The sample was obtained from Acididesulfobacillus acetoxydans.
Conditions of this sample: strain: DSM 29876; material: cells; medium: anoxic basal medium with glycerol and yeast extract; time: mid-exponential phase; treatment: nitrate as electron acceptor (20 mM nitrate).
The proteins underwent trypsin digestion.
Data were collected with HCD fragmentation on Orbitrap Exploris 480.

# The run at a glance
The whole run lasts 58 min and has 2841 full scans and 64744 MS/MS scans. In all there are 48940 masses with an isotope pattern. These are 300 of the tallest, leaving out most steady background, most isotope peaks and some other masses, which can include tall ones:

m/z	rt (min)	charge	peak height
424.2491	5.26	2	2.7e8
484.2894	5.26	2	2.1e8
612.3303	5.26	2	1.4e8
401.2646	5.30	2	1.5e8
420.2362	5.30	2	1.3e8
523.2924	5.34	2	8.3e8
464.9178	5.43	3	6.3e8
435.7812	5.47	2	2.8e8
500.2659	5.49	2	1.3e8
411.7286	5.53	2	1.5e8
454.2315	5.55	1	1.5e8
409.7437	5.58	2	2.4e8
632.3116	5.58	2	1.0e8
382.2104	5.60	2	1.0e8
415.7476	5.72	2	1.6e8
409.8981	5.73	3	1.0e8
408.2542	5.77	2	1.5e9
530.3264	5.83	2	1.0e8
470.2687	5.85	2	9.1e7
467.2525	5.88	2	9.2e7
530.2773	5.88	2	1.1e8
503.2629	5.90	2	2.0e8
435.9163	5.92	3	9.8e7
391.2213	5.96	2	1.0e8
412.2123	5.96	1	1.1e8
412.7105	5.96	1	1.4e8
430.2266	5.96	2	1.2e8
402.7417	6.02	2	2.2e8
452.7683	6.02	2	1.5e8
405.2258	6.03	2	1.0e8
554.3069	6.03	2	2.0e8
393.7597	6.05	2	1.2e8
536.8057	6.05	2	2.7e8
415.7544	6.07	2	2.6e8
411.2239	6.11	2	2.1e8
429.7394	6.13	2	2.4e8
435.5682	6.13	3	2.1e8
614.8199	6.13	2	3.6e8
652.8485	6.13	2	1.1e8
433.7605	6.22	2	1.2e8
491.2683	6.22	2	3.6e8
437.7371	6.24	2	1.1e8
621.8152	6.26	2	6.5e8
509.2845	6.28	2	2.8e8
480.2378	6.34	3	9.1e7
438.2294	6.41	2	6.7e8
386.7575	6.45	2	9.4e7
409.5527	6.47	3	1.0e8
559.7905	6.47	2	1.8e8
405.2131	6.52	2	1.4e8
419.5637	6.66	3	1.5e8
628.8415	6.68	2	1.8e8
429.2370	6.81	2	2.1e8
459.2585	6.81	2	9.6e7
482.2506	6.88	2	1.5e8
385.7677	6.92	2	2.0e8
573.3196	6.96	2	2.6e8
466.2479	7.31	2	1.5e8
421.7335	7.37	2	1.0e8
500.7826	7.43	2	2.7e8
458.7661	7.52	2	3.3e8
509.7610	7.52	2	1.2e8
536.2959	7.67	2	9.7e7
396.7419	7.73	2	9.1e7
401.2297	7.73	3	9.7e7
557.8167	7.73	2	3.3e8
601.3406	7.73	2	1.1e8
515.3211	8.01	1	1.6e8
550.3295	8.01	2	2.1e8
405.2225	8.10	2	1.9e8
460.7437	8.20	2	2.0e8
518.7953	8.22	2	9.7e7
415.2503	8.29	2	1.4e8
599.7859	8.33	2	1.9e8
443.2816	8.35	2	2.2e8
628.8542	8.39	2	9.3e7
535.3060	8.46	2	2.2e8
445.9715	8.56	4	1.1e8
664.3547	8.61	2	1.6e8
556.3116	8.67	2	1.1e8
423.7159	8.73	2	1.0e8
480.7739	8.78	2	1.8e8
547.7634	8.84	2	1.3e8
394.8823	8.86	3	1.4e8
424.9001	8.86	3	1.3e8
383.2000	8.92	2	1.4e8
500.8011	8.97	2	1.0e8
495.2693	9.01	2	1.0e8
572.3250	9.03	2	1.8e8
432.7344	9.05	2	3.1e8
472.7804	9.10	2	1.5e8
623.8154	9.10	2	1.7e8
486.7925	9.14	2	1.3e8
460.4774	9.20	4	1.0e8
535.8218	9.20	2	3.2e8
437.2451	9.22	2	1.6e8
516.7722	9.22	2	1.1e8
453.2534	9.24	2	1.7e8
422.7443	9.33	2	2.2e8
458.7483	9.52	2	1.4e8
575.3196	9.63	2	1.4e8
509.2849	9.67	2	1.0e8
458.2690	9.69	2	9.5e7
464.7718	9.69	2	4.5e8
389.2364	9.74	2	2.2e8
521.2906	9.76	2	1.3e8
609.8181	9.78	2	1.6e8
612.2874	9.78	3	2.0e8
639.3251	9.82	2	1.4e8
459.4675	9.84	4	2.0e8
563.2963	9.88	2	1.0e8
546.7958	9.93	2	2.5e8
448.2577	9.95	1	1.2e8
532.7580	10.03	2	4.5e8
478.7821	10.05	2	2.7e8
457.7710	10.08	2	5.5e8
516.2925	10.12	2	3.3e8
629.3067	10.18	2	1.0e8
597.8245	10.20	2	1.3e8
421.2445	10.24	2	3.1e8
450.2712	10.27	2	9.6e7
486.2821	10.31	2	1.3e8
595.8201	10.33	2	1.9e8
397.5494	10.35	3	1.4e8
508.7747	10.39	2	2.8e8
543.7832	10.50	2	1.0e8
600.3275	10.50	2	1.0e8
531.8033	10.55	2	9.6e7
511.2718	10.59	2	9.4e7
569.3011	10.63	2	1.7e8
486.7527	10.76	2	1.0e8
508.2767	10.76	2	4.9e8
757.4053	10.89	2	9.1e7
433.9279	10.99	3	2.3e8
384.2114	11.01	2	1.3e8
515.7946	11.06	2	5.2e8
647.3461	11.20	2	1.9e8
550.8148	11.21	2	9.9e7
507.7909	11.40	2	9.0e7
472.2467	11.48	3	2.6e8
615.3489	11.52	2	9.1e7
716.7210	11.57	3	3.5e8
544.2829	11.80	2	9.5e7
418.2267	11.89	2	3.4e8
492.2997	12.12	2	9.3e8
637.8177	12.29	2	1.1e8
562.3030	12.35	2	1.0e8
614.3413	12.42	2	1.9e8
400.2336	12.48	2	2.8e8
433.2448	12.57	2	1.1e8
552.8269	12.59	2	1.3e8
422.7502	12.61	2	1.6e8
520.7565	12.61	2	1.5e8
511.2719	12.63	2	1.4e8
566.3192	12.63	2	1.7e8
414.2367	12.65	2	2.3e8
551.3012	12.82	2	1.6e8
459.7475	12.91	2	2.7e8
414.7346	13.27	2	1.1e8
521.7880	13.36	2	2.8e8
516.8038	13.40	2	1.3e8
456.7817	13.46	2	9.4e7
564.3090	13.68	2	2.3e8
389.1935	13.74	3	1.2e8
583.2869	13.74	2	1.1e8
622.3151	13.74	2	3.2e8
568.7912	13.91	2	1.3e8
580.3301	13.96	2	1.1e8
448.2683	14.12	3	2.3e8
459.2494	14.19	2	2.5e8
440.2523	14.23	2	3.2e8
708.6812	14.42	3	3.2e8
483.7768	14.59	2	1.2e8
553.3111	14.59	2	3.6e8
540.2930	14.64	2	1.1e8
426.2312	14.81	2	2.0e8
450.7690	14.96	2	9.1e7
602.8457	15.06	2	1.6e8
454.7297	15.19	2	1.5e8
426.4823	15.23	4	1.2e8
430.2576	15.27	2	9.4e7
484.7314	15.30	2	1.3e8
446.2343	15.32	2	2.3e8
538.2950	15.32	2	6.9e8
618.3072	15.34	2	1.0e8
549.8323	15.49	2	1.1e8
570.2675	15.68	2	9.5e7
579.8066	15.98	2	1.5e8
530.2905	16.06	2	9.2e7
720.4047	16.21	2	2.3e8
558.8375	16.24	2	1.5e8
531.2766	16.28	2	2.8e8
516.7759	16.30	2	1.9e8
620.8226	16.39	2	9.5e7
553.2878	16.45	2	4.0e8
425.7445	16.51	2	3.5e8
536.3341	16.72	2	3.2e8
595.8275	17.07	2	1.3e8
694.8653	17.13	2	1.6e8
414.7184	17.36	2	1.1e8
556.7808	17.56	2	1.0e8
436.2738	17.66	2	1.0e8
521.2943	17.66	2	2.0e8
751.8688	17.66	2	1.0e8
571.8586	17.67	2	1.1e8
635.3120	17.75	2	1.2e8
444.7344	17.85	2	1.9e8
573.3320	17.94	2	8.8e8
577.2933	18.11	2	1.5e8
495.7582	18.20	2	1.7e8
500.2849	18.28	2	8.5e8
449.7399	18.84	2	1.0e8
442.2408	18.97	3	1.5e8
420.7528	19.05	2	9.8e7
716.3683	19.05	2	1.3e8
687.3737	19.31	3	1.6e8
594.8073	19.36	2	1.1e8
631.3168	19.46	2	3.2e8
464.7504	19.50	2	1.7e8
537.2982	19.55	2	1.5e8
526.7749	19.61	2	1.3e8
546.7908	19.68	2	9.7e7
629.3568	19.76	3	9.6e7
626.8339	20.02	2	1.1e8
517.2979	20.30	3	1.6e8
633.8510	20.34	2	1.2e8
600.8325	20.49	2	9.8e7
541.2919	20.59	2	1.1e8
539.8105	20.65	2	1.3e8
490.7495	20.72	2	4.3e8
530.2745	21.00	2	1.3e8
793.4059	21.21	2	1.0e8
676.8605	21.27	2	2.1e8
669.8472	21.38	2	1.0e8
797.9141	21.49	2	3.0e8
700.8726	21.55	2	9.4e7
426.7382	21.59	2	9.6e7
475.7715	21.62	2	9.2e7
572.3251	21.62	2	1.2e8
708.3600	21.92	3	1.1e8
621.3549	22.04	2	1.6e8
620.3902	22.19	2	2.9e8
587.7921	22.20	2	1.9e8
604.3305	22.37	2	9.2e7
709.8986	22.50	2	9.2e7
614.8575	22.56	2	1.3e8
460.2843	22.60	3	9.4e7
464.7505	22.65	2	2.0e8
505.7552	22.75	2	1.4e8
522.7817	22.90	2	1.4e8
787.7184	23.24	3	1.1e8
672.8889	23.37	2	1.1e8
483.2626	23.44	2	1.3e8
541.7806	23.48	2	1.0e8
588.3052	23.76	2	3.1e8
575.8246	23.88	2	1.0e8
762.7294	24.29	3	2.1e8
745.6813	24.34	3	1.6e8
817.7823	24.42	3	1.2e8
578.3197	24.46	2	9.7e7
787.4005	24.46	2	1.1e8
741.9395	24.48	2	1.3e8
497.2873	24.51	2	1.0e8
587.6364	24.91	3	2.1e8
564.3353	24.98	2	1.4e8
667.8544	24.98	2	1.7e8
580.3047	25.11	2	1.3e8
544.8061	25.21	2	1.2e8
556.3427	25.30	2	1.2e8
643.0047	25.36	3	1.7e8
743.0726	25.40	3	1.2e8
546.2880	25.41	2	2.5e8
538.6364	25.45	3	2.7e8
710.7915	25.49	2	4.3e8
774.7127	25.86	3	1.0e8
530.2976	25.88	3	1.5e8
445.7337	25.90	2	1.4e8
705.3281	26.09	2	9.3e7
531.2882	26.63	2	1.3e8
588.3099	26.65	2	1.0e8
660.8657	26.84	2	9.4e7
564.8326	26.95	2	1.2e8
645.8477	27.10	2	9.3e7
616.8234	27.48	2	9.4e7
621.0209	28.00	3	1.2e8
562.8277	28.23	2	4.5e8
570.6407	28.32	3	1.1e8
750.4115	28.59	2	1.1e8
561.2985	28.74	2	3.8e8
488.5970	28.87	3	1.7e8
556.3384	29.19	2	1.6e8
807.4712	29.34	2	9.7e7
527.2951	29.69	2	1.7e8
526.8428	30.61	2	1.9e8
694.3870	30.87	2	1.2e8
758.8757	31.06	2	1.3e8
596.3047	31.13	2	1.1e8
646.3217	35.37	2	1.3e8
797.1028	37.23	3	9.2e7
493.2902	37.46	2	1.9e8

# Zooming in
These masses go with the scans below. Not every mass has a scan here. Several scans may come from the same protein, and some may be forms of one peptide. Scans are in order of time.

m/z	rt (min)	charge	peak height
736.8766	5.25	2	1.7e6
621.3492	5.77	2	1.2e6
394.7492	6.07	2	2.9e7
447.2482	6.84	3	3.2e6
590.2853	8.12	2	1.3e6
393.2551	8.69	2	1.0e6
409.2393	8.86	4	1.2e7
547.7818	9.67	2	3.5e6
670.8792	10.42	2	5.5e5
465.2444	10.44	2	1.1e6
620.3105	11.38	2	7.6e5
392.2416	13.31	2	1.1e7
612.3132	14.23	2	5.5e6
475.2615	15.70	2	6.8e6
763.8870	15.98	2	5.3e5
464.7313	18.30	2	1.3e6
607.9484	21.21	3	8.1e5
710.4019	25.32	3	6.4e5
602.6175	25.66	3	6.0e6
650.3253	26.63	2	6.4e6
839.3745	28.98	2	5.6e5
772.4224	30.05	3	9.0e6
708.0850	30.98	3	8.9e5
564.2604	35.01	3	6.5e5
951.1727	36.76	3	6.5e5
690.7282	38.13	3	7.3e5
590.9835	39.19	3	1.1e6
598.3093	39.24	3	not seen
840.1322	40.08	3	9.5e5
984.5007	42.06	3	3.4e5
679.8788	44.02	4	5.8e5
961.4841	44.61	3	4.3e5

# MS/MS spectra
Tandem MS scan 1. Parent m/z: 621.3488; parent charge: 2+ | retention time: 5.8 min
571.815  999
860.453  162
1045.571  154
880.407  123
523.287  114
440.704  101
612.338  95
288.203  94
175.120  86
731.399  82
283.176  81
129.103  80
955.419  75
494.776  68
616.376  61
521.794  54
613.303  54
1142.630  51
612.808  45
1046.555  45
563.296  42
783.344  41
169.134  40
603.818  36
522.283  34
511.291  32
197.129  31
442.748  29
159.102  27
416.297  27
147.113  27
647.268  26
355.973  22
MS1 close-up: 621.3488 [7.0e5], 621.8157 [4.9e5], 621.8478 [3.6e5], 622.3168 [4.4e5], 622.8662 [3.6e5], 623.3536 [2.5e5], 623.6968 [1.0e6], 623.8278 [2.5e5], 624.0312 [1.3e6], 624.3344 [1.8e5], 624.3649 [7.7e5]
Annotation: 175.12 y1, 416.30 y3, 616.38 y5, 731.40 y6, 860.45 y7, 494.78 y8++, 1045.57 y9, 523.29 y9++, 1142.63 y10, 571.82 y10++, 197.13 b2, 511.29 b5, 563.30 y10-NH3++, 169.13 a2, 612.34 parent-H2O++, 283.18 int. PGK
Leading candidate: VPGKEDAELKR
Confidence in the match: 99%

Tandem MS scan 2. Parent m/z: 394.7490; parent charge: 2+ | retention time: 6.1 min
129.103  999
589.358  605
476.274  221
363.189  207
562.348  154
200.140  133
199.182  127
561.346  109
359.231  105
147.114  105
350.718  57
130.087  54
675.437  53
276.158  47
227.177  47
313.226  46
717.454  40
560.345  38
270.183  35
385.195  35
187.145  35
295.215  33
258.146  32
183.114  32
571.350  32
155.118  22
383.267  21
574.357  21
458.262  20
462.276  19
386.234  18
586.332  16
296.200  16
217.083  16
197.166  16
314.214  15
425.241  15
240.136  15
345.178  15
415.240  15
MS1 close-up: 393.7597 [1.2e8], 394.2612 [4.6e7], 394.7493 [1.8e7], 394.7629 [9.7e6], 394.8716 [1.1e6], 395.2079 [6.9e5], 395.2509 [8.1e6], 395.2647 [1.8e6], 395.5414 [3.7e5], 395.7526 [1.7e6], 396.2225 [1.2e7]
Annotation: 147.11 y1, 276.16 y2, 363.19 y3, 476.27 y4, 589.36 y5, 717.45 y6, 359.23 y6++, 200.14 b2, 313.23 b3, 129.10 y1-H2O, 130.09 y1-NH3, 258.15 y2-H2O, 345.18 y3-H2O, 458.26 y4-H2O, 571.35 y5-H2O, 350.72 y6-NH3++, 183.11 b2-NH3, 295.22 b3-H2O, 296.20 b3-NH3, 386.23 parent-NH3++, 199.18 int. LL-CO, 217.08 int. SE, 227.18 int. LL
Leading candidate: AKLLSEK
Confidence in the match: 99%

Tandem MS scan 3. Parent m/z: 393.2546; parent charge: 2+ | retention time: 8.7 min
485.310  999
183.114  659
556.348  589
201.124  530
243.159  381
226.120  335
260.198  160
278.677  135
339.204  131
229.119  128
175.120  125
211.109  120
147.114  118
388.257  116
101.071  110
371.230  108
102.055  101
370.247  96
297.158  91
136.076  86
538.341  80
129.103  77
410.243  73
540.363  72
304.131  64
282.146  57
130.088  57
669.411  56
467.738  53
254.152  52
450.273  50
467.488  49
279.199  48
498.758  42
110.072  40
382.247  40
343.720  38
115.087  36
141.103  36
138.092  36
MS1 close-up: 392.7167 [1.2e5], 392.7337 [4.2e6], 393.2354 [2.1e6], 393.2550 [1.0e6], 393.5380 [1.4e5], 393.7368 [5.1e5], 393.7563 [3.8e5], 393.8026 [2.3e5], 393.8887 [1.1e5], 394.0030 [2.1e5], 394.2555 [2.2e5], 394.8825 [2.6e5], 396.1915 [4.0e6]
Annotation: nothing assigned
Leading candidate: no reliable match

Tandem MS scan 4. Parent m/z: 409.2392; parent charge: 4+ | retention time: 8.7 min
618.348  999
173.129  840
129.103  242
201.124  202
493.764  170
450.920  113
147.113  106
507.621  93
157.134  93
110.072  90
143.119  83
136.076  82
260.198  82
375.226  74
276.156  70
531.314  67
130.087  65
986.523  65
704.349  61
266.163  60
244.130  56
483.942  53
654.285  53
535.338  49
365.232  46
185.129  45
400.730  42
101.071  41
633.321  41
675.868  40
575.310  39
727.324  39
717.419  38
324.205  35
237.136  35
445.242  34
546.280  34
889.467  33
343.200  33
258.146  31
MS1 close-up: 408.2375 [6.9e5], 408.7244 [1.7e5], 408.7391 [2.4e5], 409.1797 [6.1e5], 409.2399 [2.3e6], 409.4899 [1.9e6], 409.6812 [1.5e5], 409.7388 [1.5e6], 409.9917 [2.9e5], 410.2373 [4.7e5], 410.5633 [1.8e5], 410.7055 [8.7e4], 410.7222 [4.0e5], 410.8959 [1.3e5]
Annotation: 147.11 y1, 260.20 y2, 575.31 y5, 704.35 y6, 889.47 y8, 445.24 y8++, 986.52 y9, 493.76 y9++, 450.92 y12+++, 483.94 y13+++, 507.62 y14+++, 185.13 b2, 129.10 y1-H2O, 130.09 y1-NH3, 157.13 a2, 365.23 int. VHK, 110.07 H immonium
Leading candidate: LAVHKVPGKEDAELK
Confidence in the match: 99%

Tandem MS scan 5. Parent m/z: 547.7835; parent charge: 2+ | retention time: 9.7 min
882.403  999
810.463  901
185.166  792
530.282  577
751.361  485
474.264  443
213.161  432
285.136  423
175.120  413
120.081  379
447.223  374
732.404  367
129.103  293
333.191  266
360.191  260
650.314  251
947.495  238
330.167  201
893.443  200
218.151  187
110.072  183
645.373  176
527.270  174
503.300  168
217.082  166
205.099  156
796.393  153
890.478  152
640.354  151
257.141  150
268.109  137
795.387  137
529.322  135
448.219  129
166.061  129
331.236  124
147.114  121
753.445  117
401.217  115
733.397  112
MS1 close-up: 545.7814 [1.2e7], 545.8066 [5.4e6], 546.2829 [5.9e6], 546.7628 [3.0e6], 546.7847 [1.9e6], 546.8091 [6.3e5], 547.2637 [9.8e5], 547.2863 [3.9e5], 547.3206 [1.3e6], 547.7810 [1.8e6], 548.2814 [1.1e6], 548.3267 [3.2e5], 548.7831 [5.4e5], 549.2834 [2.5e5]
Annotation: 175.12 y1, 645.37 y6, 732.40 y7, 890.48 y9, 947.50 y10, 205.10 b2, 120.08 F immonium
Leading candidate: FGGTSVATAQR
Confidence in the match: 99%
Further peaks fit a co-eluting peptide: FHGLLHSGAR/2 at m/z 547.80, with 285.14 b2, 527.27 y5, 640.35 y6, 753.45 y7, 810.46 y8

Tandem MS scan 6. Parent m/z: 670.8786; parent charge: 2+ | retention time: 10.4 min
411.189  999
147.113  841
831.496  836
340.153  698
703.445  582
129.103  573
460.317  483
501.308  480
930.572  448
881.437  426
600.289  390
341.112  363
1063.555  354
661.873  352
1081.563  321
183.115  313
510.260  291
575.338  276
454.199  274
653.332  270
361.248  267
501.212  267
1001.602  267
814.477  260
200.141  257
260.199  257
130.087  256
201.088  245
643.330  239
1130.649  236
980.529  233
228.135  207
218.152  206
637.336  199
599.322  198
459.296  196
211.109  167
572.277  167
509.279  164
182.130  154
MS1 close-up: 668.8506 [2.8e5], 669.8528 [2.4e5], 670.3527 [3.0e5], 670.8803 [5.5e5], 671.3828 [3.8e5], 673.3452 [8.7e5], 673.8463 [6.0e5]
Annotation: 147.11 y1, 260.20 y2, 361.25 y3, 460.32 y4, 575.34 y5, 703.45 y6, 831.50 y7, 930.57 y8, 1001.60 y9, 501.31 y9++, 1130.65 y10, 211.11 b2, 340.15 b3, 411.19 b4, 510.26 b5, 881.44 b8, 980.53 b9, 1081.56 b10, 129.10 y1-H2O, 130.09 y1-NH3, 814.48 y7-NH3, 1063.56 b10-H2O, 183.12 a2, 661.87 parent-H2O++, 200.14 int. VQ-CO, 201.09 int. EA, 228.14 int. VQ
Leading candidate: [Gln->pyro-Glu]-QVEAVQKDVTIK
Confidence in the match: 99%

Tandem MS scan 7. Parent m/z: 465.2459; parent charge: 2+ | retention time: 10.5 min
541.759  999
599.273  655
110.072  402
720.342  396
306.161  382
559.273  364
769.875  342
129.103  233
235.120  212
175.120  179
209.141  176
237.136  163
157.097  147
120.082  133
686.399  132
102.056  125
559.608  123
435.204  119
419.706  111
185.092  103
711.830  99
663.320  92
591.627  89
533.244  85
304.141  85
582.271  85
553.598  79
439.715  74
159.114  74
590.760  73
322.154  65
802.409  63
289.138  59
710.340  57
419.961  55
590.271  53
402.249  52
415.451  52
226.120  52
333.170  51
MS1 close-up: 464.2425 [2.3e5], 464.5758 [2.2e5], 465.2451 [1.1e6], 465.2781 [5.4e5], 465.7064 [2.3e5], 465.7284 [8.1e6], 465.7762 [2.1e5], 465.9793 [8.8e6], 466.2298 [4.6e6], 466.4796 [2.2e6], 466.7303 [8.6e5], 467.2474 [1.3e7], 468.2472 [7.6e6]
Annotation: 175.12 y1, 402.25 y3, 686.40 y6, 102.06 E immonium
Leading candidate: GGEGNLNIR
Confidence in the match: 90%

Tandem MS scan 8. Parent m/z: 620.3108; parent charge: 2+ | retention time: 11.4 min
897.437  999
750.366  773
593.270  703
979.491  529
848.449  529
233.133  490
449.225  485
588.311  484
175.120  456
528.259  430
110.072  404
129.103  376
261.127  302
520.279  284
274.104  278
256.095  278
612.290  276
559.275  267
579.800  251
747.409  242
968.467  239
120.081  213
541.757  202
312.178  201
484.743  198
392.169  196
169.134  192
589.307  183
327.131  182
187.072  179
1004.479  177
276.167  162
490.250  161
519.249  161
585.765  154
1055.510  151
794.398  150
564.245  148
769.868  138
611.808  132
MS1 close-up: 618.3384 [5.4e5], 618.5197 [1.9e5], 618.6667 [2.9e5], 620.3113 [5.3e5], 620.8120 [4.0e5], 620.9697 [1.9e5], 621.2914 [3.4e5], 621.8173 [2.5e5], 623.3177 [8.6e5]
Annotation: 175.12 y1, 276.17 y2, 747.41 y6, 848.45 y7, 979.49 y8, 490.25 y8++, 261.13 b2, 392.17 b3, 233.13 a2, 588.31 parent-CH4SO++
Leading candidate: M[Oxidation]LMTKDDLTR
Confidence in the match: 99%

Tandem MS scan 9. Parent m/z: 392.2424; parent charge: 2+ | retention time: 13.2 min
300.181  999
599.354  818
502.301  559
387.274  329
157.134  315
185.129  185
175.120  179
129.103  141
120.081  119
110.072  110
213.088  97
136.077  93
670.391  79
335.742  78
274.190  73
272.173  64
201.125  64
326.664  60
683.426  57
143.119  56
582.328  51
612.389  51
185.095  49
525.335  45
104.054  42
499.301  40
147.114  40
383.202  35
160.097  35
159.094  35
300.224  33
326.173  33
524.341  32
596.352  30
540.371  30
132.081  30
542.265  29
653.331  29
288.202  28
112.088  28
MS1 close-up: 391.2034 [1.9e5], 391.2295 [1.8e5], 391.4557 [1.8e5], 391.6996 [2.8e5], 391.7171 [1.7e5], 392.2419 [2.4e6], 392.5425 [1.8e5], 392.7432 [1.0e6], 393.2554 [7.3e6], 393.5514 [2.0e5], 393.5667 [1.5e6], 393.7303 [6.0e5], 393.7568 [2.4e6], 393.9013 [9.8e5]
Annotation: 175.12 y1, 274.19 y2, 387.27 y3, 502.30 y4, 599.35 y5, 300.18 y5++, 670.39 y6, 185.13 b2, 582.33 y5-NH3, 157.13 a2, 213.09 int. PD, 326.17 int. PDI, 112.09 R-NH3 immonium
Leading candidate: LAPDIVR
Confidence in the match: 99%

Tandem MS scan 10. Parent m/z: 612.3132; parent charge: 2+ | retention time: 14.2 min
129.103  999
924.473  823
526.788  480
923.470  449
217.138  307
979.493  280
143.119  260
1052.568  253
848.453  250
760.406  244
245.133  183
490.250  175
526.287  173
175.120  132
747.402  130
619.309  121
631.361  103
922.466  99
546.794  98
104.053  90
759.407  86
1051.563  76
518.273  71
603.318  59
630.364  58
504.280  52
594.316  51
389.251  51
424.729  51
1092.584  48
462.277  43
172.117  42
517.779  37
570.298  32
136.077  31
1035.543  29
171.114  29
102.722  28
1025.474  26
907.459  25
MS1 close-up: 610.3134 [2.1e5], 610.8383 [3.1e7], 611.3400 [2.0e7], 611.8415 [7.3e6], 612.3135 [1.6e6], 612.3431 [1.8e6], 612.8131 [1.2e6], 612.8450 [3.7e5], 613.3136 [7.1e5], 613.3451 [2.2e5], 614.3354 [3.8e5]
Against scan 8, the neutral mass is about 16.00 Da lighter. The peaks in common include scan 8's y1, y6, y7, y8 and y8++. Moved by the same mass: that scan's b2 to 245.13.
Annotation: 175.12 y1, 389.25 y3, 504.28 y4, 619.31 y5, 747.40 y6, 848.45 y7, 424.73 y7++, 979.49 y8, 490.25 y8++, 1092.58 y9, 546.79 y9++, 245.13 b2, 217.14 a2, 104.05 M immonium
Leading candidate: MLMTKDDLTR
Confidence in the match: 99%
Further peaks fit a co-eluting peptide: GIKYENEVIR/2 at m/z 610.84, with 171.11 b2, 462.28 b4, 630.36 y5, 759.41 y6, 922.47 y7

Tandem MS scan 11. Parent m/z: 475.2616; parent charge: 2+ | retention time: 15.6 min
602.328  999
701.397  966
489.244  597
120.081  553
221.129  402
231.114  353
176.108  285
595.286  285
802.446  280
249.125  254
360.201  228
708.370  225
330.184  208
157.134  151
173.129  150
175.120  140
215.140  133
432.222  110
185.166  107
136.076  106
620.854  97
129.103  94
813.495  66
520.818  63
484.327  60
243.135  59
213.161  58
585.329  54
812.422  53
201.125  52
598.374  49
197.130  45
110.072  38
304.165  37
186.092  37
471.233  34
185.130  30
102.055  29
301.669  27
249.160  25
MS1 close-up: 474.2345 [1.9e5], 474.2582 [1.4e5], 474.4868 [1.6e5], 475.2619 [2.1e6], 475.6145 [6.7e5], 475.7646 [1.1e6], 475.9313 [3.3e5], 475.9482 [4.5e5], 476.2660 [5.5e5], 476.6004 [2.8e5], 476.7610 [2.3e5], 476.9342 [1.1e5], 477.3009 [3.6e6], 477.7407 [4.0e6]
Annotation: 175.12 y1, 360.20 y3, 489.24 y4, 602.33 y5, 301.67 y5++, 701.40 y6, 802.45 y7, 249.13 b2, 471.23 y4-H2O, 231.11 b2-H2O, 330.18 b3-H2O, 221.13 a2, 173.13 int. TV-CO, 185.17 int. VI-CO, 201.13 int. TV, 213.16 int. VI, 215.14 int. IE-CO, 243.14 int. IE, 102.06 E immonium, 120.08 F immonium
Leading candidate: FTVIEANR
Confidence in the match: 99%

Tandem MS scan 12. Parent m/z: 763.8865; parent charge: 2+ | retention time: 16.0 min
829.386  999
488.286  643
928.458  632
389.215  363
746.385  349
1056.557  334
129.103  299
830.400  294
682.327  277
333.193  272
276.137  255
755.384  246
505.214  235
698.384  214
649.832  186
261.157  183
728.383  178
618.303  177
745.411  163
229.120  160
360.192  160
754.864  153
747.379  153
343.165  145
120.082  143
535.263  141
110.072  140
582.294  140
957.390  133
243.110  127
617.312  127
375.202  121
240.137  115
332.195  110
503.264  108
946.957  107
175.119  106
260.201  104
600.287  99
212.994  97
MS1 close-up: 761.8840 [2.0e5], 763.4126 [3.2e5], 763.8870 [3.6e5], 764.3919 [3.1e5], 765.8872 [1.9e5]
Annotation: 175.12 y1, 333.19 y3, 682.33 y6, 829.39 y7, 928.46 y8, 1056.56 y9, 649.83 y11++, 229.12 b2, 343.17 b3, 698.38 b6, 582.29 b5-NH3, 755.38 parent-NH3++, 243.11 int. NQ, 120.08 F immonium
Leading candidate: VENQKVFFSDTGR
Confidence in the match: 99%

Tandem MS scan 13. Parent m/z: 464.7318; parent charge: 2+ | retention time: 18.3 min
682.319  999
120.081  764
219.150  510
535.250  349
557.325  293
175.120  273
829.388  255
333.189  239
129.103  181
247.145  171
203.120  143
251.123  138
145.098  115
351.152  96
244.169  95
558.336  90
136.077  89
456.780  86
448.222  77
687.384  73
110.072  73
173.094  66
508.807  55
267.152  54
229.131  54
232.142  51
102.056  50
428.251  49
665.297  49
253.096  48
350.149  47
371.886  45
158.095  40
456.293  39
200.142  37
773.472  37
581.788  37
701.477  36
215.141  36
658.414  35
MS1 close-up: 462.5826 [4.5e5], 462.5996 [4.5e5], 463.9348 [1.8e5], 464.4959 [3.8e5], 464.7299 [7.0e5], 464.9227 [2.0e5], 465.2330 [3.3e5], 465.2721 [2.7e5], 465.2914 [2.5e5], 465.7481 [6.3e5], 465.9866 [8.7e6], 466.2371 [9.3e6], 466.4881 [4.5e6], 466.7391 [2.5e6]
Compared with scan 12, the neutral mass is about 598.31 Da lighter. Shared peaks include scan 12's y1, y3, y6 and y7.
Annotation: 175.12 y1, 232.14 y2, 333.19 y3, 448.22 y4, 535.25 y5, 682.32 y6, 829.39 y7, 247.15 b2, 158.10 y1-NH3, 665.30 y6-NH3, 229.13 b2-H2O, 219.15 a2, 120.08 F immonium
Leading candidate: VFFSDTGR
Confidence in the match: 99%

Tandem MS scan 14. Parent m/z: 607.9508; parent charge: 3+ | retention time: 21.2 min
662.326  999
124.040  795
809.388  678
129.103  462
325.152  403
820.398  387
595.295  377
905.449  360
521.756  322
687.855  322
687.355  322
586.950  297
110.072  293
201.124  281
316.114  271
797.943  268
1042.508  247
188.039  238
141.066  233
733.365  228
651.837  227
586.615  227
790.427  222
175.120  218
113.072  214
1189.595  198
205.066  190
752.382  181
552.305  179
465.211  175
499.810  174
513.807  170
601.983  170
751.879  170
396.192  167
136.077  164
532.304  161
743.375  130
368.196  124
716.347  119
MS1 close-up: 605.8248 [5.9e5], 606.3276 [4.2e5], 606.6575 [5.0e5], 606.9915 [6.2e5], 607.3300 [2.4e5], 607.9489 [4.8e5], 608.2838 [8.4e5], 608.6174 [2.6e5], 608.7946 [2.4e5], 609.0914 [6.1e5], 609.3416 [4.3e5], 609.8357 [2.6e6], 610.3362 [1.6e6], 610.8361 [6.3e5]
Annotation: 790.43 y6, 905.45 y7, 1042.51 y8, 521.76 y8++, 1189.60 y9, 595.30 y9++, 651.84 y10++, 687.36 y11++, 751.88 y12++, 809.39 y13++, 205.07 b2, 129.10 y1-H2O, 743.38 y12-NH3++, 141.07 b2-CH4SO, 586.62 parent-CH4SO+++, 316.11 int. DEA, 110.07 H immonium, 586.95 parent-CH4SO+++ iso1, 687.86 y11++ iso1, 752.38 y12++ iso1
Leading candidate: GM[Oxidation]DEAIFHDTEAWRK
Confidence in the match: 99%

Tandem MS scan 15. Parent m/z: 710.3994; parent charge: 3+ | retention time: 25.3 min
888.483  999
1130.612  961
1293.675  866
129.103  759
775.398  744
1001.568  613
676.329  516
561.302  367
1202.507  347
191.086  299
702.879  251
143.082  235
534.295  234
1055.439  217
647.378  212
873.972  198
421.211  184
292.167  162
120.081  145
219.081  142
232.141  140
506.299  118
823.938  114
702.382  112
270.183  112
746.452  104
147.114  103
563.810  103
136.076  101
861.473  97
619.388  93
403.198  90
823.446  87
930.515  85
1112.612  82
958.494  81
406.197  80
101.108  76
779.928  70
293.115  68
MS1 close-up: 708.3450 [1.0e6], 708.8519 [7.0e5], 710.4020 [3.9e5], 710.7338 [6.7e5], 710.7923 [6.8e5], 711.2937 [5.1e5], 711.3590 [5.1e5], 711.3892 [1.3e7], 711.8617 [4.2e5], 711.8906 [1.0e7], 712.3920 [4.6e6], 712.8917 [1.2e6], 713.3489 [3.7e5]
Annotation: 147.11 y1, 1001.57 y9, 779.93 y15++, 823.45 y16++, 873.97 y17++, 930.52 y18++, 270.18 b3, 129.10 y1-H2O, 1112.61 y10-NH3, 101.11 K immonium
Leading candidate: LGVITSATGLSQEEKVVQAAK
Confidence in the match: 90%
Further peaks fit a co-eluting peptide: KYEILVDSIEGR/2 at m/z 711.39, with 232.14 y2, 292.17 b2, 421.21 b3, 534.30 b4, 561.30 y5, 647.38 b5, 676.33 y6, 746.45 b6, 775.40 y7, 861.47 b7, 888.48 y8, 1130.61 y10, 1293.68 y11

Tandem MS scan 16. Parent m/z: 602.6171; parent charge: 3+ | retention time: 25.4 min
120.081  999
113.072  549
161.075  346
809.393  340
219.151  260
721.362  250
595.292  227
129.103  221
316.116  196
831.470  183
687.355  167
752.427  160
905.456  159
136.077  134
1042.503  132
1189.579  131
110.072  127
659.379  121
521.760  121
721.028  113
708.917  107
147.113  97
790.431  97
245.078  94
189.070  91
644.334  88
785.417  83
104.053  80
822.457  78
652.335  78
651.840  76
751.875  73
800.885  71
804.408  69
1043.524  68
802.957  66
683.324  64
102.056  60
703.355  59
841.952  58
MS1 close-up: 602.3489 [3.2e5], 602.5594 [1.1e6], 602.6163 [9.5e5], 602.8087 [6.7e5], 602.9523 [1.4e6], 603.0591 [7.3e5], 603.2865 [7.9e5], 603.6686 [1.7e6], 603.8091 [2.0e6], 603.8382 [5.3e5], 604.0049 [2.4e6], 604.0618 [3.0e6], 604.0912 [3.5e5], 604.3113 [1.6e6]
Compared with scan 14, this peptide measures about 16.00 Da lighter. The peaks in common include that scan's y8, y8++, y9, y9++, y10++, y11++, y12++ and y13++. Shifted by that mass: scan 14's b2 to 189.07.
Annotation: 147.11 y1, 790.43 y6, 905.46 y7, 1042.50 y8, 521.76 y8++, 1189.58 y9, 595.29 y9++, 651.84 y10++, 687.36 y11++, 751.88 y12++, 809.39 y13++, 189.07 b2, 129.10 y1-H2O, 800.89 y13-NH3++, 161.08 a2, 245.08 int. DE, 316.12 int. DEA, 102.06 E immonium, 104.05 M immonium, 110.07 H immonium, 120.08 F immonium
Leading candidate: GMDEAIFHDTEAWRK
Confidence in the match: 99%

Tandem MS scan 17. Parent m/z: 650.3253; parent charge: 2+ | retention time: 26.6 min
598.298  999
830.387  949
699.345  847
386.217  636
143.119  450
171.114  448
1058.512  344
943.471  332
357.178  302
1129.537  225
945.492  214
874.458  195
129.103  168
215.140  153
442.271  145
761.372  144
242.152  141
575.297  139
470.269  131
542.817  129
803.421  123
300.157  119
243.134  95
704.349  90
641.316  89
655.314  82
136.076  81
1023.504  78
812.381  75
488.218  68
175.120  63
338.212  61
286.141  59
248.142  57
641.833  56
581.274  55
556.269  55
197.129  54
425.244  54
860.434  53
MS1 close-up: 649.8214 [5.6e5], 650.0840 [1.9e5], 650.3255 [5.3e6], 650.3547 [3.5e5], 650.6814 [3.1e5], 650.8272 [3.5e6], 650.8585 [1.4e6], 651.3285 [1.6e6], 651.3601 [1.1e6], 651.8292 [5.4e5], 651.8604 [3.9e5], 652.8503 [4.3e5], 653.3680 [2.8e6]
Annotation: 175.12 y1, 386.22 y4, 598.30 y6, 699.35 y7, 830.39 y8, 943.47 y9, 1129.54 y11, 171.11 b2, 242.15 b3, 357.18 b4, 581.27 y6-NH3, 812.38 y8-H2O, 556.27 y11-H2O++, 143.12 a2, 641.32 parent-H2O++, 300.16 int. LAD
Leading candidate: GLADLMTPDGPGR
Confidence in the match: 99%
Further peaks fit a co-eluting peptide: EILAAVEEEGLK/2 at m/z 650.86, with 243.13 b2, 704.35 y6, 803.42 y7, 874.46 y8, 945.49 y9

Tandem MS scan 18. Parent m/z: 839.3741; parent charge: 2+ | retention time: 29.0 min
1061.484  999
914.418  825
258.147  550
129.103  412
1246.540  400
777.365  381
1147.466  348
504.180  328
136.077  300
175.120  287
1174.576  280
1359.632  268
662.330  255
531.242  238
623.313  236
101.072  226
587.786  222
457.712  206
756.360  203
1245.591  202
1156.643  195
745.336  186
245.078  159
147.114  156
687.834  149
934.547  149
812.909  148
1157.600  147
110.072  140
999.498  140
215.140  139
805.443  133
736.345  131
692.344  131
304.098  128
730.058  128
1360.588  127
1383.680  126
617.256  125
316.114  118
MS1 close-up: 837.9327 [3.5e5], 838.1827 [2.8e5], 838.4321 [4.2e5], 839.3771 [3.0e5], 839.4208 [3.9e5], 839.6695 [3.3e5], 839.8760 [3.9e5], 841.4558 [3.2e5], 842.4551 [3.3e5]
Relative to scan 16, the neutral mass is about 128.10 Da lighter. Shifted by that mass, divided by the ion's charge: that scan's y6 to 662.33 (y5 here), y7 to 777.37 (y6 here), y8 to 914.42 (y7 here), y8++ to 457.71 (y7++ here), y9 to 1061.48 (y8 here).
Annotation: 175.12 y1, 662.33 y5, 777.37 y6, 914.42 y7, 457.71 y7++, 1061.48 y8, 531.24 y8++, 1174.58 y9, 587.79 y9++, 1245.59 y10, 623.31 y10++, 687.83 y11++, 745.34 y12++, 304.10 b3, 504.18 b5, 617.26 b6, 736.35 y12-H2O++, 245.08 int. DE, 316.11 int. DEA, 110.07 H immonium
Leading candidate: GMDEAIFHDTEAWR
Confidence in the match: 99%

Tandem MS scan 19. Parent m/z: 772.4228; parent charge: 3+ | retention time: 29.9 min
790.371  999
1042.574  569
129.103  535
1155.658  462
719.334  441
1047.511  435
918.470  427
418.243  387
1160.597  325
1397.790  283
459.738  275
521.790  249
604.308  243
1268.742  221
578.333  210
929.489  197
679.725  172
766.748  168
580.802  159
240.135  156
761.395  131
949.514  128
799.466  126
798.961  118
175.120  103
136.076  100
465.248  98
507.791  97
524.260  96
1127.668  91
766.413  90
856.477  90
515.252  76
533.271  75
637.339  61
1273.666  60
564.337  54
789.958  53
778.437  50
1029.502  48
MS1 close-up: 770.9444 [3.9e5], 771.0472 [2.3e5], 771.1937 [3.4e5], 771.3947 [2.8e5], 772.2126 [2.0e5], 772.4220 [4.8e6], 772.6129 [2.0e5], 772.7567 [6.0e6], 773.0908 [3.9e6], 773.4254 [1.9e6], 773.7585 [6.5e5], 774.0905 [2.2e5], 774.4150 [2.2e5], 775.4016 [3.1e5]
Annotation: 175.12 y1, 418.24 y4, 533.27 y5, 604.31 y6, 719.33 y7, 790.37 y8, 918.47 y9, 459.74 y9++, 1047.51 y10, 524.26 y10++, 1160.60 y11, 580.80 y11++, 637.34 y12++, 679.73 y19+++, 761.40 b6, 929.49 b8, 465.25 b8++, 1042.57 b9, 521.79 b9++, 1155.66 b10, 578.33 b10++, 1268.74 b11, 1397.79 b12, 798.96 b14++, 856.48 b15++, 949.51 b17++, 1029.50 y10-H2O, 789.96 b14-H2O++, 1127.67 a10, 766.41 parent-H2O+++, 766.75 parent-NH3+++, 136.08 Y immonium, 799.47 b14++ iso1
Leading candidate: YDVQRVPALILEKADADSGVR
Confidence in the match: 99%

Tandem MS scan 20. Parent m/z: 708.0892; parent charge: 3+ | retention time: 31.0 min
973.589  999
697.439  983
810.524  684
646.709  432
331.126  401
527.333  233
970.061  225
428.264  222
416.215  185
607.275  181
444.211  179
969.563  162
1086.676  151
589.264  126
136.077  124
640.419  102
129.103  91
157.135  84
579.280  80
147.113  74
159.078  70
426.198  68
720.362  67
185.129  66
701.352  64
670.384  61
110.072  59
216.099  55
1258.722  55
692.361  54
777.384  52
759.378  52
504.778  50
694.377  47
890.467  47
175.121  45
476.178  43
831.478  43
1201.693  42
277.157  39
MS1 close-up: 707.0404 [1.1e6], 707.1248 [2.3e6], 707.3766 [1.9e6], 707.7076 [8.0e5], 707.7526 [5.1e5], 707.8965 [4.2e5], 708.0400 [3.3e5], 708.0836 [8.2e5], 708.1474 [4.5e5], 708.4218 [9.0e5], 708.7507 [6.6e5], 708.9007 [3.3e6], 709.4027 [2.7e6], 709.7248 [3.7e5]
Annotation: 147.11 y1, 831.48 y7, 969.56 y17++, 646.71 y17+++, 185.13 b2, 129.10 y1-H2O, 670.38 y12-H2O++, 157.14 a2, 970.06 y17++ iso1
Leading candidate: LAPDIVRQVEAVQKDVTIK
Confidence in the match: 60%
Further peaks fit a co-eluting peptide: TGGDIYIGIVGPVR/2 at m/z 708.90, with 159.08 b2, 175.12 y1, 216.10 b3, 331.13 b4, 428.26 y4, 444.21 b5, 527.33 y5, 607.28 b6, 640.42 y6, 697.44 y7, 720.36 b7, 810.52 y8, 890.47 b9, 973.59 y9, 1201.69 y11, 1258.72 y12

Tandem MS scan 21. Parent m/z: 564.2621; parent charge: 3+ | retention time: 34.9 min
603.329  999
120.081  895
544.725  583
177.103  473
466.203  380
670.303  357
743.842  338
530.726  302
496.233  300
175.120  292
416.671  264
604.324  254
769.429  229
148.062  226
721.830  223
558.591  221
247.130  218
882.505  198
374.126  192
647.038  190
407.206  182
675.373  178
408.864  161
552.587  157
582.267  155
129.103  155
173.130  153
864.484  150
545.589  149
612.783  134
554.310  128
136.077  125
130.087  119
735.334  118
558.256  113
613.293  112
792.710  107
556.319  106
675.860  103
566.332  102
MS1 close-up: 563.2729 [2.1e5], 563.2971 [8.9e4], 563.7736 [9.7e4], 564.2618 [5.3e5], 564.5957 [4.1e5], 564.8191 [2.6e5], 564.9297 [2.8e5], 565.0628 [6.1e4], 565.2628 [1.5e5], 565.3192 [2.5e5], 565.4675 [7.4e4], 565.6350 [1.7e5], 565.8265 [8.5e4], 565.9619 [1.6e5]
Annotation: 175.12 y1, 407.21 y3, 603.33 y5, 612.78 y10++, 670.30 y11++, 743.84 y12++, 735.33 y12-NH3++, 177.10 a2, 558.26 parent-H2O+++, 558.59 parent-NH3+++, 120.08 F immonium
Leading candidate: GFFDQNLVEPVTMR + a calcium ion in place of two protons (+37.947 Da) (site open)
Confidence in the match: 40%

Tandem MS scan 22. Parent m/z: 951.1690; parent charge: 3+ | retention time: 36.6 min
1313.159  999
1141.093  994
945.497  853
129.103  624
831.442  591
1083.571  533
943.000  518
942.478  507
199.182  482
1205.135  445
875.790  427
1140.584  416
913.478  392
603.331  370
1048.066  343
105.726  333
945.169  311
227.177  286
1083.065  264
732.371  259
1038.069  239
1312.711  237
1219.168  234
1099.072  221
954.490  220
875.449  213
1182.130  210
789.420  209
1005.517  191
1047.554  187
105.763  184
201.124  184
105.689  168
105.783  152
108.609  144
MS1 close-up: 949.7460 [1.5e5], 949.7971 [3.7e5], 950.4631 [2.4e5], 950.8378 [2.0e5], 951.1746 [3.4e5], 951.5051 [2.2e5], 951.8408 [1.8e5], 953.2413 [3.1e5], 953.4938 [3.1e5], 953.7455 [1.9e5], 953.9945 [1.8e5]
Annotation: 603.33 y5, 732.37 y6, 831.44 y7, 1083.57 y19++, 1141.09 y20++, 1205.14 y21++, 1313.16 y23++, 913.48 y24+++, 227.18 b2, 954.49 b17++, 199.18 a2, 945.17 parent-H2O+++, 945.50 parent-NH3+++, 201.12 int. LS
Leading candidate: LLSEKDATAIRGFFDQN[Deamidated]LVEPVTMR
Confidence in the match: 20%
Competing matches: LLSEKDATAIRGFFDQ[Deamidated]NLVEPVTMR (15%); LLSEKDATAIRGFFDQNLVEPVTMR with an M+1 precursor (5%)

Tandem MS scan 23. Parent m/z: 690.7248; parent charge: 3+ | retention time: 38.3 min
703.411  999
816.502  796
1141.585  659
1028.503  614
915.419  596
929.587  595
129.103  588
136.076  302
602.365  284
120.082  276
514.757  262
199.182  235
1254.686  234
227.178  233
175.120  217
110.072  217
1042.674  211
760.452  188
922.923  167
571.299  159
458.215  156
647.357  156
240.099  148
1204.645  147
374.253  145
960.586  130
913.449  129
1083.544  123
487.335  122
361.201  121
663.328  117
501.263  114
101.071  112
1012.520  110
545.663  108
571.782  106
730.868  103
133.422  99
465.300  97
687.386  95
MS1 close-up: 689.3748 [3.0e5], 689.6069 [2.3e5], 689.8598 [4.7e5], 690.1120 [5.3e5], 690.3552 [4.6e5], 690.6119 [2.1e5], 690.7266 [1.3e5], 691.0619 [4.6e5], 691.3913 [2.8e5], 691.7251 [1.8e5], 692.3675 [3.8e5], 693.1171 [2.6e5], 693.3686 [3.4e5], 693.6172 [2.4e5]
Annotation: 175.12 y1, 374.25 y3, 487.34 y4, 602.37 y5, 703.41 y6, 816.50 y7, 929.59 y8, 465.30 y8++, 1042.67 y9, 915.42 b8, 458.22 b8++, 1028.50 b9, 514.76 b9++, 1141.59 b10, 571.30 b10++, 1254.69 b11, 199.18 int. LL-CO, 227.18 int. LL, 101.07 Q immonium
Leading candidate: DDLTRDQALLLLTDLAKR
Confidence in the match: 99%

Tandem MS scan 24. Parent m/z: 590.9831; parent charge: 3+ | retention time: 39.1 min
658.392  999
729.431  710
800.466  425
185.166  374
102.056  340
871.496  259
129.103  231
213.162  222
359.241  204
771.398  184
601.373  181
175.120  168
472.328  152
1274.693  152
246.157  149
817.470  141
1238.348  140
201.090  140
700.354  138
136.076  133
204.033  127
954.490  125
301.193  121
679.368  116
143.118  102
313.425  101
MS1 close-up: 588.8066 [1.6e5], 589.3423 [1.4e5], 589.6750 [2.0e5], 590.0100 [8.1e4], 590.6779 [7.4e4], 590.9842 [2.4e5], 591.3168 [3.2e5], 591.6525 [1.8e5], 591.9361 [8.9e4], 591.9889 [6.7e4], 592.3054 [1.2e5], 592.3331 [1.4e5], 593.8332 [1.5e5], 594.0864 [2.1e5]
Annotation: 175.12 y1, 246.16 y2, 359.24 y3, 472.33 y4, 601.37 y5, 301.19 y5++, 658.39 y6, 729.43 y7, 800.47 y8, 871.50 y9, 213.16 b2, 700.35 b7, 771.40 b8, 185.17 a2, 201.09 int. AE, 102.06 E immonium
Leading candidate: LVSAAEEAEAAAGEILAR
Confidence in the match: 99%

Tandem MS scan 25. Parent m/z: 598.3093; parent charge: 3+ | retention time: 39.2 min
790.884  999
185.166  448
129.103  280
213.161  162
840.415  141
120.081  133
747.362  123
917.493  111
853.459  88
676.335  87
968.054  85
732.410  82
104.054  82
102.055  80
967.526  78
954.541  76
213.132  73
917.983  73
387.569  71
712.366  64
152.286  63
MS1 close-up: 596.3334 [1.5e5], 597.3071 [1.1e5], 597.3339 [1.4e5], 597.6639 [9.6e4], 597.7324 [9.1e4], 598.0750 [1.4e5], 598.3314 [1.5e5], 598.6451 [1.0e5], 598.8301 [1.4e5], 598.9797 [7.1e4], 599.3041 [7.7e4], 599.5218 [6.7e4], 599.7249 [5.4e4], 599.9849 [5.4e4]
Annotation: 676.34 y13++, 747.36 y15++, 790.88 y16++, 840.42 y17++, 213.16 b2, 185.17 a2, 102.06 E immonium
Leading candidate: LVSAAEEAEAAAGEILAR with a sodium ion in place of a proton (+21.982 Da); the site is not settled
Confidence in the match: 35%

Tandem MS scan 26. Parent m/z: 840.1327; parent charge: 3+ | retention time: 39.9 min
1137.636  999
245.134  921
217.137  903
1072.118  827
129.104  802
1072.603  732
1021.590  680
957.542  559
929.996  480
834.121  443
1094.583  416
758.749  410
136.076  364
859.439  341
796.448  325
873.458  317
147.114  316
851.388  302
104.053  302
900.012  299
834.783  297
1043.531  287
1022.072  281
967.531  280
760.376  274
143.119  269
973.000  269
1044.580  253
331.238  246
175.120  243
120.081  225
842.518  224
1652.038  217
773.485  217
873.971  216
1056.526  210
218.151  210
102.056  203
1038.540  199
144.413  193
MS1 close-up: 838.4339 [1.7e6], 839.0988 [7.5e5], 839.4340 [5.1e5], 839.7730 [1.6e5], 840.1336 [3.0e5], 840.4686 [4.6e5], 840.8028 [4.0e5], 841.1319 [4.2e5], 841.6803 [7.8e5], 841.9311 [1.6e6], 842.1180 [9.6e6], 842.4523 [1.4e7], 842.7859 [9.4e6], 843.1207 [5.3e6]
Against scan 10, the neutral mass is about 1294.76 Da heavier. The peaks in common include that scan's b2. Moved by the same mass, divided by the ion's charge: that scan's y7++ to 1072.12 (y19++ here), y8++ to 1137.64 (y20++ here).
Annotation: 147.11 y1, 218.15 y2, 331.24 y3, 773.49 y7, 842.52 y15++, 900.01 y16++, 957.54 y17++, 1021.59 y18++, 1072.12 y19++, 1137.64 y20++, 245.13 b2, 760.38 b13++, 873.46 b15++, 930.00 b16++, 1094.58 b19++, 129.10 y1-H2O, 217.14 a2, 834.12 parent-H2O+++, 104.05 M immonium
Leading candidate: MLMTKDDLTRDQALLLLTDLAK
Confidence in the match: 99%

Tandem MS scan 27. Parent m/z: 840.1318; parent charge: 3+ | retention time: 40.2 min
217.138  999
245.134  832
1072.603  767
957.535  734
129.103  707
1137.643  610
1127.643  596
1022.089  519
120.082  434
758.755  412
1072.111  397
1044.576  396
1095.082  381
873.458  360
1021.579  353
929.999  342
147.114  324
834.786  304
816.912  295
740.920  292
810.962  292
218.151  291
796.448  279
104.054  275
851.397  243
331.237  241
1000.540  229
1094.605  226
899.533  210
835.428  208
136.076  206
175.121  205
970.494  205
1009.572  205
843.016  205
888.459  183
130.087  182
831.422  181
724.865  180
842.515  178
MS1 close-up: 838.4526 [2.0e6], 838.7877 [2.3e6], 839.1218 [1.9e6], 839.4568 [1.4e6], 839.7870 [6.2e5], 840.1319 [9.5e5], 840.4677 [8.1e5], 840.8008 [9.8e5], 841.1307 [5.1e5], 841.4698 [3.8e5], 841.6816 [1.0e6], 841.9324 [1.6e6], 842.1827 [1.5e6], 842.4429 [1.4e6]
The same precursor as scan 26 and at about the same time. The peaks in common include that scan's y1, y2, y3, y15++, y17++, y18++, y19++ and y20++.
Annotation: 147.11 y1, 218.15 y2, 331.24 y3, 842.52 y15++, 957.54 y17++, 1021.58 y18++, 1072.11 y19++, 1137.64 y20++, 758.76 y20+++, 796.45 y21+++, 245.13 b2, 816.91 b14++, 873.46 b15++, 930.00 b16++, 129.10 y1-H2O, 130.09 y1-NH3, 217.14 a2, 104.05 M immonium, 843.02 y15++ iso1, 1022.09 y18++ iso1, 1072.60 y19++ iso1
Leading candidate: MLMTKDDLTRDQALLLLTDLAK
Confidence in the match: 99%

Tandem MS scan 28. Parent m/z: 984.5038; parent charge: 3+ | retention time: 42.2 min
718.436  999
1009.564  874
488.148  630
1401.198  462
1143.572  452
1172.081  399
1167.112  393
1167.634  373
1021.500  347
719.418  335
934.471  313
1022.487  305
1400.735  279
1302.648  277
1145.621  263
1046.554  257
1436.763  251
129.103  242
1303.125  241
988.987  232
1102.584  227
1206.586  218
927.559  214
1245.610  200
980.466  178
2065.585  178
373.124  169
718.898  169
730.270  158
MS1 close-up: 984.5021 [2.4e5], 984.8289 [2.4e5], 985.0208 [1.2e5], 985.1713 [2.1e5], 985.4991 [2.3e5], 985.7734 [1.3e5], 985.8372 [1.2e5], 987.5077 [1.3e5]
Annotation: 718.44 y6, 1046.55 y9, 1145.62 y10, 1436.76 y12, 718.90 y12++, 1009.56 y17++, 1102.58 y19++, 1167.11 y20++, 373.12 b4-H2O, 488.15 b5-H2O, 730.27 b7-H2O
Leading candidate: EGGM[Oxidation]DIESVPEELIYKVNVDPIYGLR
Confidence in the match: 90%

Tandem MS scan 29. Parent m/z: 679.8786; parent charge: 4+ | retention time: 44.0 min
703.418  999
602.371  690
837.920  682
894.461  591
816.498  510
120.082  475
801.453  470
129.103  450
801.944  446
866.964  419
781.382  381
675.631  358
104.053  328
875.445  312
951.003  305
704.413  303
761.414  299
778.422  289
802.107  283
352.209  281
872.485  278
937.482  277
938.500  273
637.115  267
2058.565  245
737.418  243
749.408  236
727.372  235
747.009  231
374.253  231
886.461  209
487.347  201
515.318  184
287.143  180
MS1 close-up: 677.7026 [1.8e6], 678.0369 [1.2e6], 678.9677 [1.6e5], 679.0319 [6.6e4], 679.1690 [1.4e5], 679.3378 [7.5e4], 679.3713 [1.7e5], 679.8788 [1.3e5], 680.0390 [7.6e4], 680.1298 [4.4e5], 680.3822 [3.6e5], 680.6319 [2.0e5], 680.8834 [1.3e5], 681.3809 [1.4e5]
Relative to scan 23, the neutral mass is about 646.33 Da heavier. Shared peaks include scan 23's y3, y5, y6 and y7. Moved by the same mass, divided by the ion's charge: that scan's b8++ to 781.38 (b13++ here), b9++ to 837.92 (b14++ here), b10++ to 894.46 (b15++ here).
Annotation: 374.25 y3, 602.37 y5, 703.42 y6, 352.21 y6++, 816.50 y7, 287.14 b2, 781.38 b13++, 837.92 b14++, 894.46 b15++, 951.00 b16++, 675.63 parent-NH3++++, 104.05 M immonium
Leading candidate: [Acetyl]-MLMTKDDLTRDQALLLLTDLAKR
Confidence in the match: 90%

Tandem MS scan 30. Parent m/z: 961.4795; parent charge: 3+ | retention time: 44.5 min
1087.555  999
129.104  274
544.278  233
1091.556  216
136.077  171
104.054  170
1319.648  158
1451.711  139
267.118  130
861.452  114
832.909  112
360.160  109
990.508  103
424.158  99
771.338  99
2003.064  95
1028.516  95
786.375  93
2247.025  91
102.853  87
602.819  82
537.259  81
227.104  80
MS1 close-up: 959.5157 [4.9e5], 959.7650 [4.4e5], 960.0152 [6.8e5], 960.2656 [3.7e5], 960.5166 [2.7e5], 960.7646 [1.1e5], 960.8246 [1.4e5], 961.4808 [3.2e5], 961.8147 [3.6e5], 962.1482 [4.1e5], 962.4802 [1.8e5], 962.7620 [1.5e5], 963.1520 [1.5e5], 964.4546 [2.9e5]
Annotation: 861.45 y8, 1087.56 y10, 544.28 y10++, 1319.65 y12, 424.16 b3, 990.51 b8, 1091.56 b9, 602.82 b10++, 129.10 y1-H2O, 267.12 a2, 227.10 int. PE, 360.16 int. IMD, 104.05 M immonium, 136.08 Y immonium
Leading candidate: YMELKPDLTIMDITMPEMDGLQAVK
Confidence in the match: 90%

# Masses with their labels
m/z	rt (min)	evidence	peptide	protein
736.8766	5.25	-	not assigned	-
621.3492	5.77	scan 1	VPGKEDAELKR	Glutaredoxin-related protein (A0A8S0W7Q1)
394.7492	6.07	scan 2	AKLLSEK	Glutaredoxin-related protein (A0A8S0W7Q1)
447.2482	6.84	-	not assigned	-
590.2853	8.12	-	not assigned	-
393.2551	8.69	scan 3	not assigned	-
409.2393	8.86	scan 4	LAVHKVPGKEDAELK	Glutaredoxin-related protein (A0A8S0W7Q1)
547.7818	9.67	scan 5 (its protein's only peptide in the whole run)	FGGTSVATAQR	Aspartokinase (A0A8S0XXK4) (rests on one peptide)
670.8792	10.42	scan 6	[Gln->pyro-Glu]-QVEAVQKDVTIK	Glutaredoxin-related protein (A0A8S0W7Q1)
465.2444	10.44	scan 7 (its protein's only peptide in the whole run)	GGEGNLNIR	Cadmium, cobalt and zinc/H(+)-K(+) antiporter (A0A8S0X5J9) (rests on one peptide)
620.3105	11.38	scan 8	M[Oxidation]LMTKDDLTR	Cytosolic protein (A0A8S0W9E1)
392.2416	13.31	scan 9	LAPDIVR	Glutaredoxin-related protein (A0A8S0W7Q1)
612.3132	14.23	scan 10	MLMTKDDLTR	Cytosolic protein (A0A8S0W9E1)
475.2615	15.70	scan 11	FTVIEANR	Cytosolic protein (A0A8S0W9E1)
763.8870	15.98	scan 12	VENQKVFFSDTGR	Yijf periplasmic ecs4873 cc1379 signal domain pm0035 (A0A8S0VY43)
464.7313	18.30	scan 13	VFFSDTGR	Yijf periplasmic ecs4873 cc1379 signal domain pm0035 (A0A8S0VY43)
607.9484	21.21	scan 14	GM[Oxidation]DEAIFHDTEAWRK	Cytosolic protein (A0A8S0W9E1)
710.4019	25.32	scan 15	LGVITSATGLSQEEKVVQAAK	Yijf periplasmic ecs4873 cc1379 signal domain pm0035 (A0A8S0VY43)
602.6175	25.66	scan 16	GMDEAIFHDTEAWRK	Cytosolic protein (A0A8S0W9E1)
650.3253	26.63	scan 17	GLADLMTPDGPGR	Succinate-CoA ligase (ADP-forming) (A0A8S0X6C8)
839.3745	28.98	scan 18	GMDEAIFHDTEAWR	Cytosolic protein (A0A8S0W9E1)
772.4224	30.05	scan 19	YDVQRVPALILEKADADSGVR	Glutaredoxin-related protein (A0A8S0W7Q1)
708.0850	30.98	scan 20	LAPDIVRQVEAVQKDVTIK (uncertain)	Glutaredoxin-related protein (A0A8S0W7Q1), if the peptide is right
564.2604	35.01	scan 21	GFFDQNLVEPVTMR with a calcium ion in place of two protons (+37.947 Da); the site is not settled (only a guess)	Glutaredoxin-related protein (A0A8S0W7Q1), if the peptide is right
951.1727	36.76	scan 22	LLSEKDATAIRGFFDQN[Deamidated]LVEPVTMR (only a guess)	Glutaredoxin-related protein (A0A8S0W7Q1), if the peptide is right
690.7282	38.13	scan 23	DDLTRDQALLLLTDLAKR	Cytosolic protein (A0A8S0W9E1)
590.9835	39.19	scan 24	LVSAAEEAEAAAGEILAR	Succinate-CoA ligase (ADP-forming) (A0A8S0X6C8)
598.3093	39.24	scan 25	LVSAAEEAEAAAGEILAR with a sodium ion in place of a proton (+21.982 Da); the site is not settled (only a guess)	Succinate-CoA ligase (ADP-forming) (A0A8S0X6C8), if the peptide is right
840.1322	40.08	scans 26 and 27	MLMTKDDLTRDQALLLLTDLAK	Cytosolic protein (A0A8S0W9E1)
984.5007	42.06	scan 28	EGGM[Oxidation]DIESVPEELIYKVNVDPIYGLR	Succinate-CoA ligase (ADP-forming) (A0A8S0X6C8)
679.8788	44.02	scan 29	[Acetyl]-MLMTKDDLTRDQALLLLTDLAKR	Cytosolic protein (A0A8S0W9E1)
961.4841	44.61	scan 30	YMELKPDLTIMDITMPEMDGLQAVK	Stage 0 sporulation protein A homolog (A0A8S0W9X6)

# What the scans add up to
- Scans 1, 2, 4, 6, 9 and 19: 6 peptides of Glutaredoxin-related protein (DEACI_1336, A0A8S0W7Q1). These scans cover residues 2-8, 62-98 and 125-143 of its 149 residues. Scans 20, 21 and 22 may belong here too.
- Scans 8, 10, 11, 14, 16, 18, 23, 26, 27 and 29: 7 peptides of Cytosolic protein (DEACI_0978, A0A8S0W9E1). These scans cover residues 1-23 and 40-62 of its 171 residues.
- Scans 12, 13 and 15: 3 peptides of Yijf periplasmic ecs4873 cc1379 signal domain pm0035 (DEACI_1732, A0A8S0VY43). These scans cover residues 36-56 and 125-137 of its 214 residues.
- Scans 17, 24 and 28: 3 peptides of Succinate-CoA ligase (ADP-forming) (DEACI_2821, A0A8S0X6C8). These scans cover residues 62-79, 123-148 and 377-389 of its 425 residues. Scan 25 may belong here too.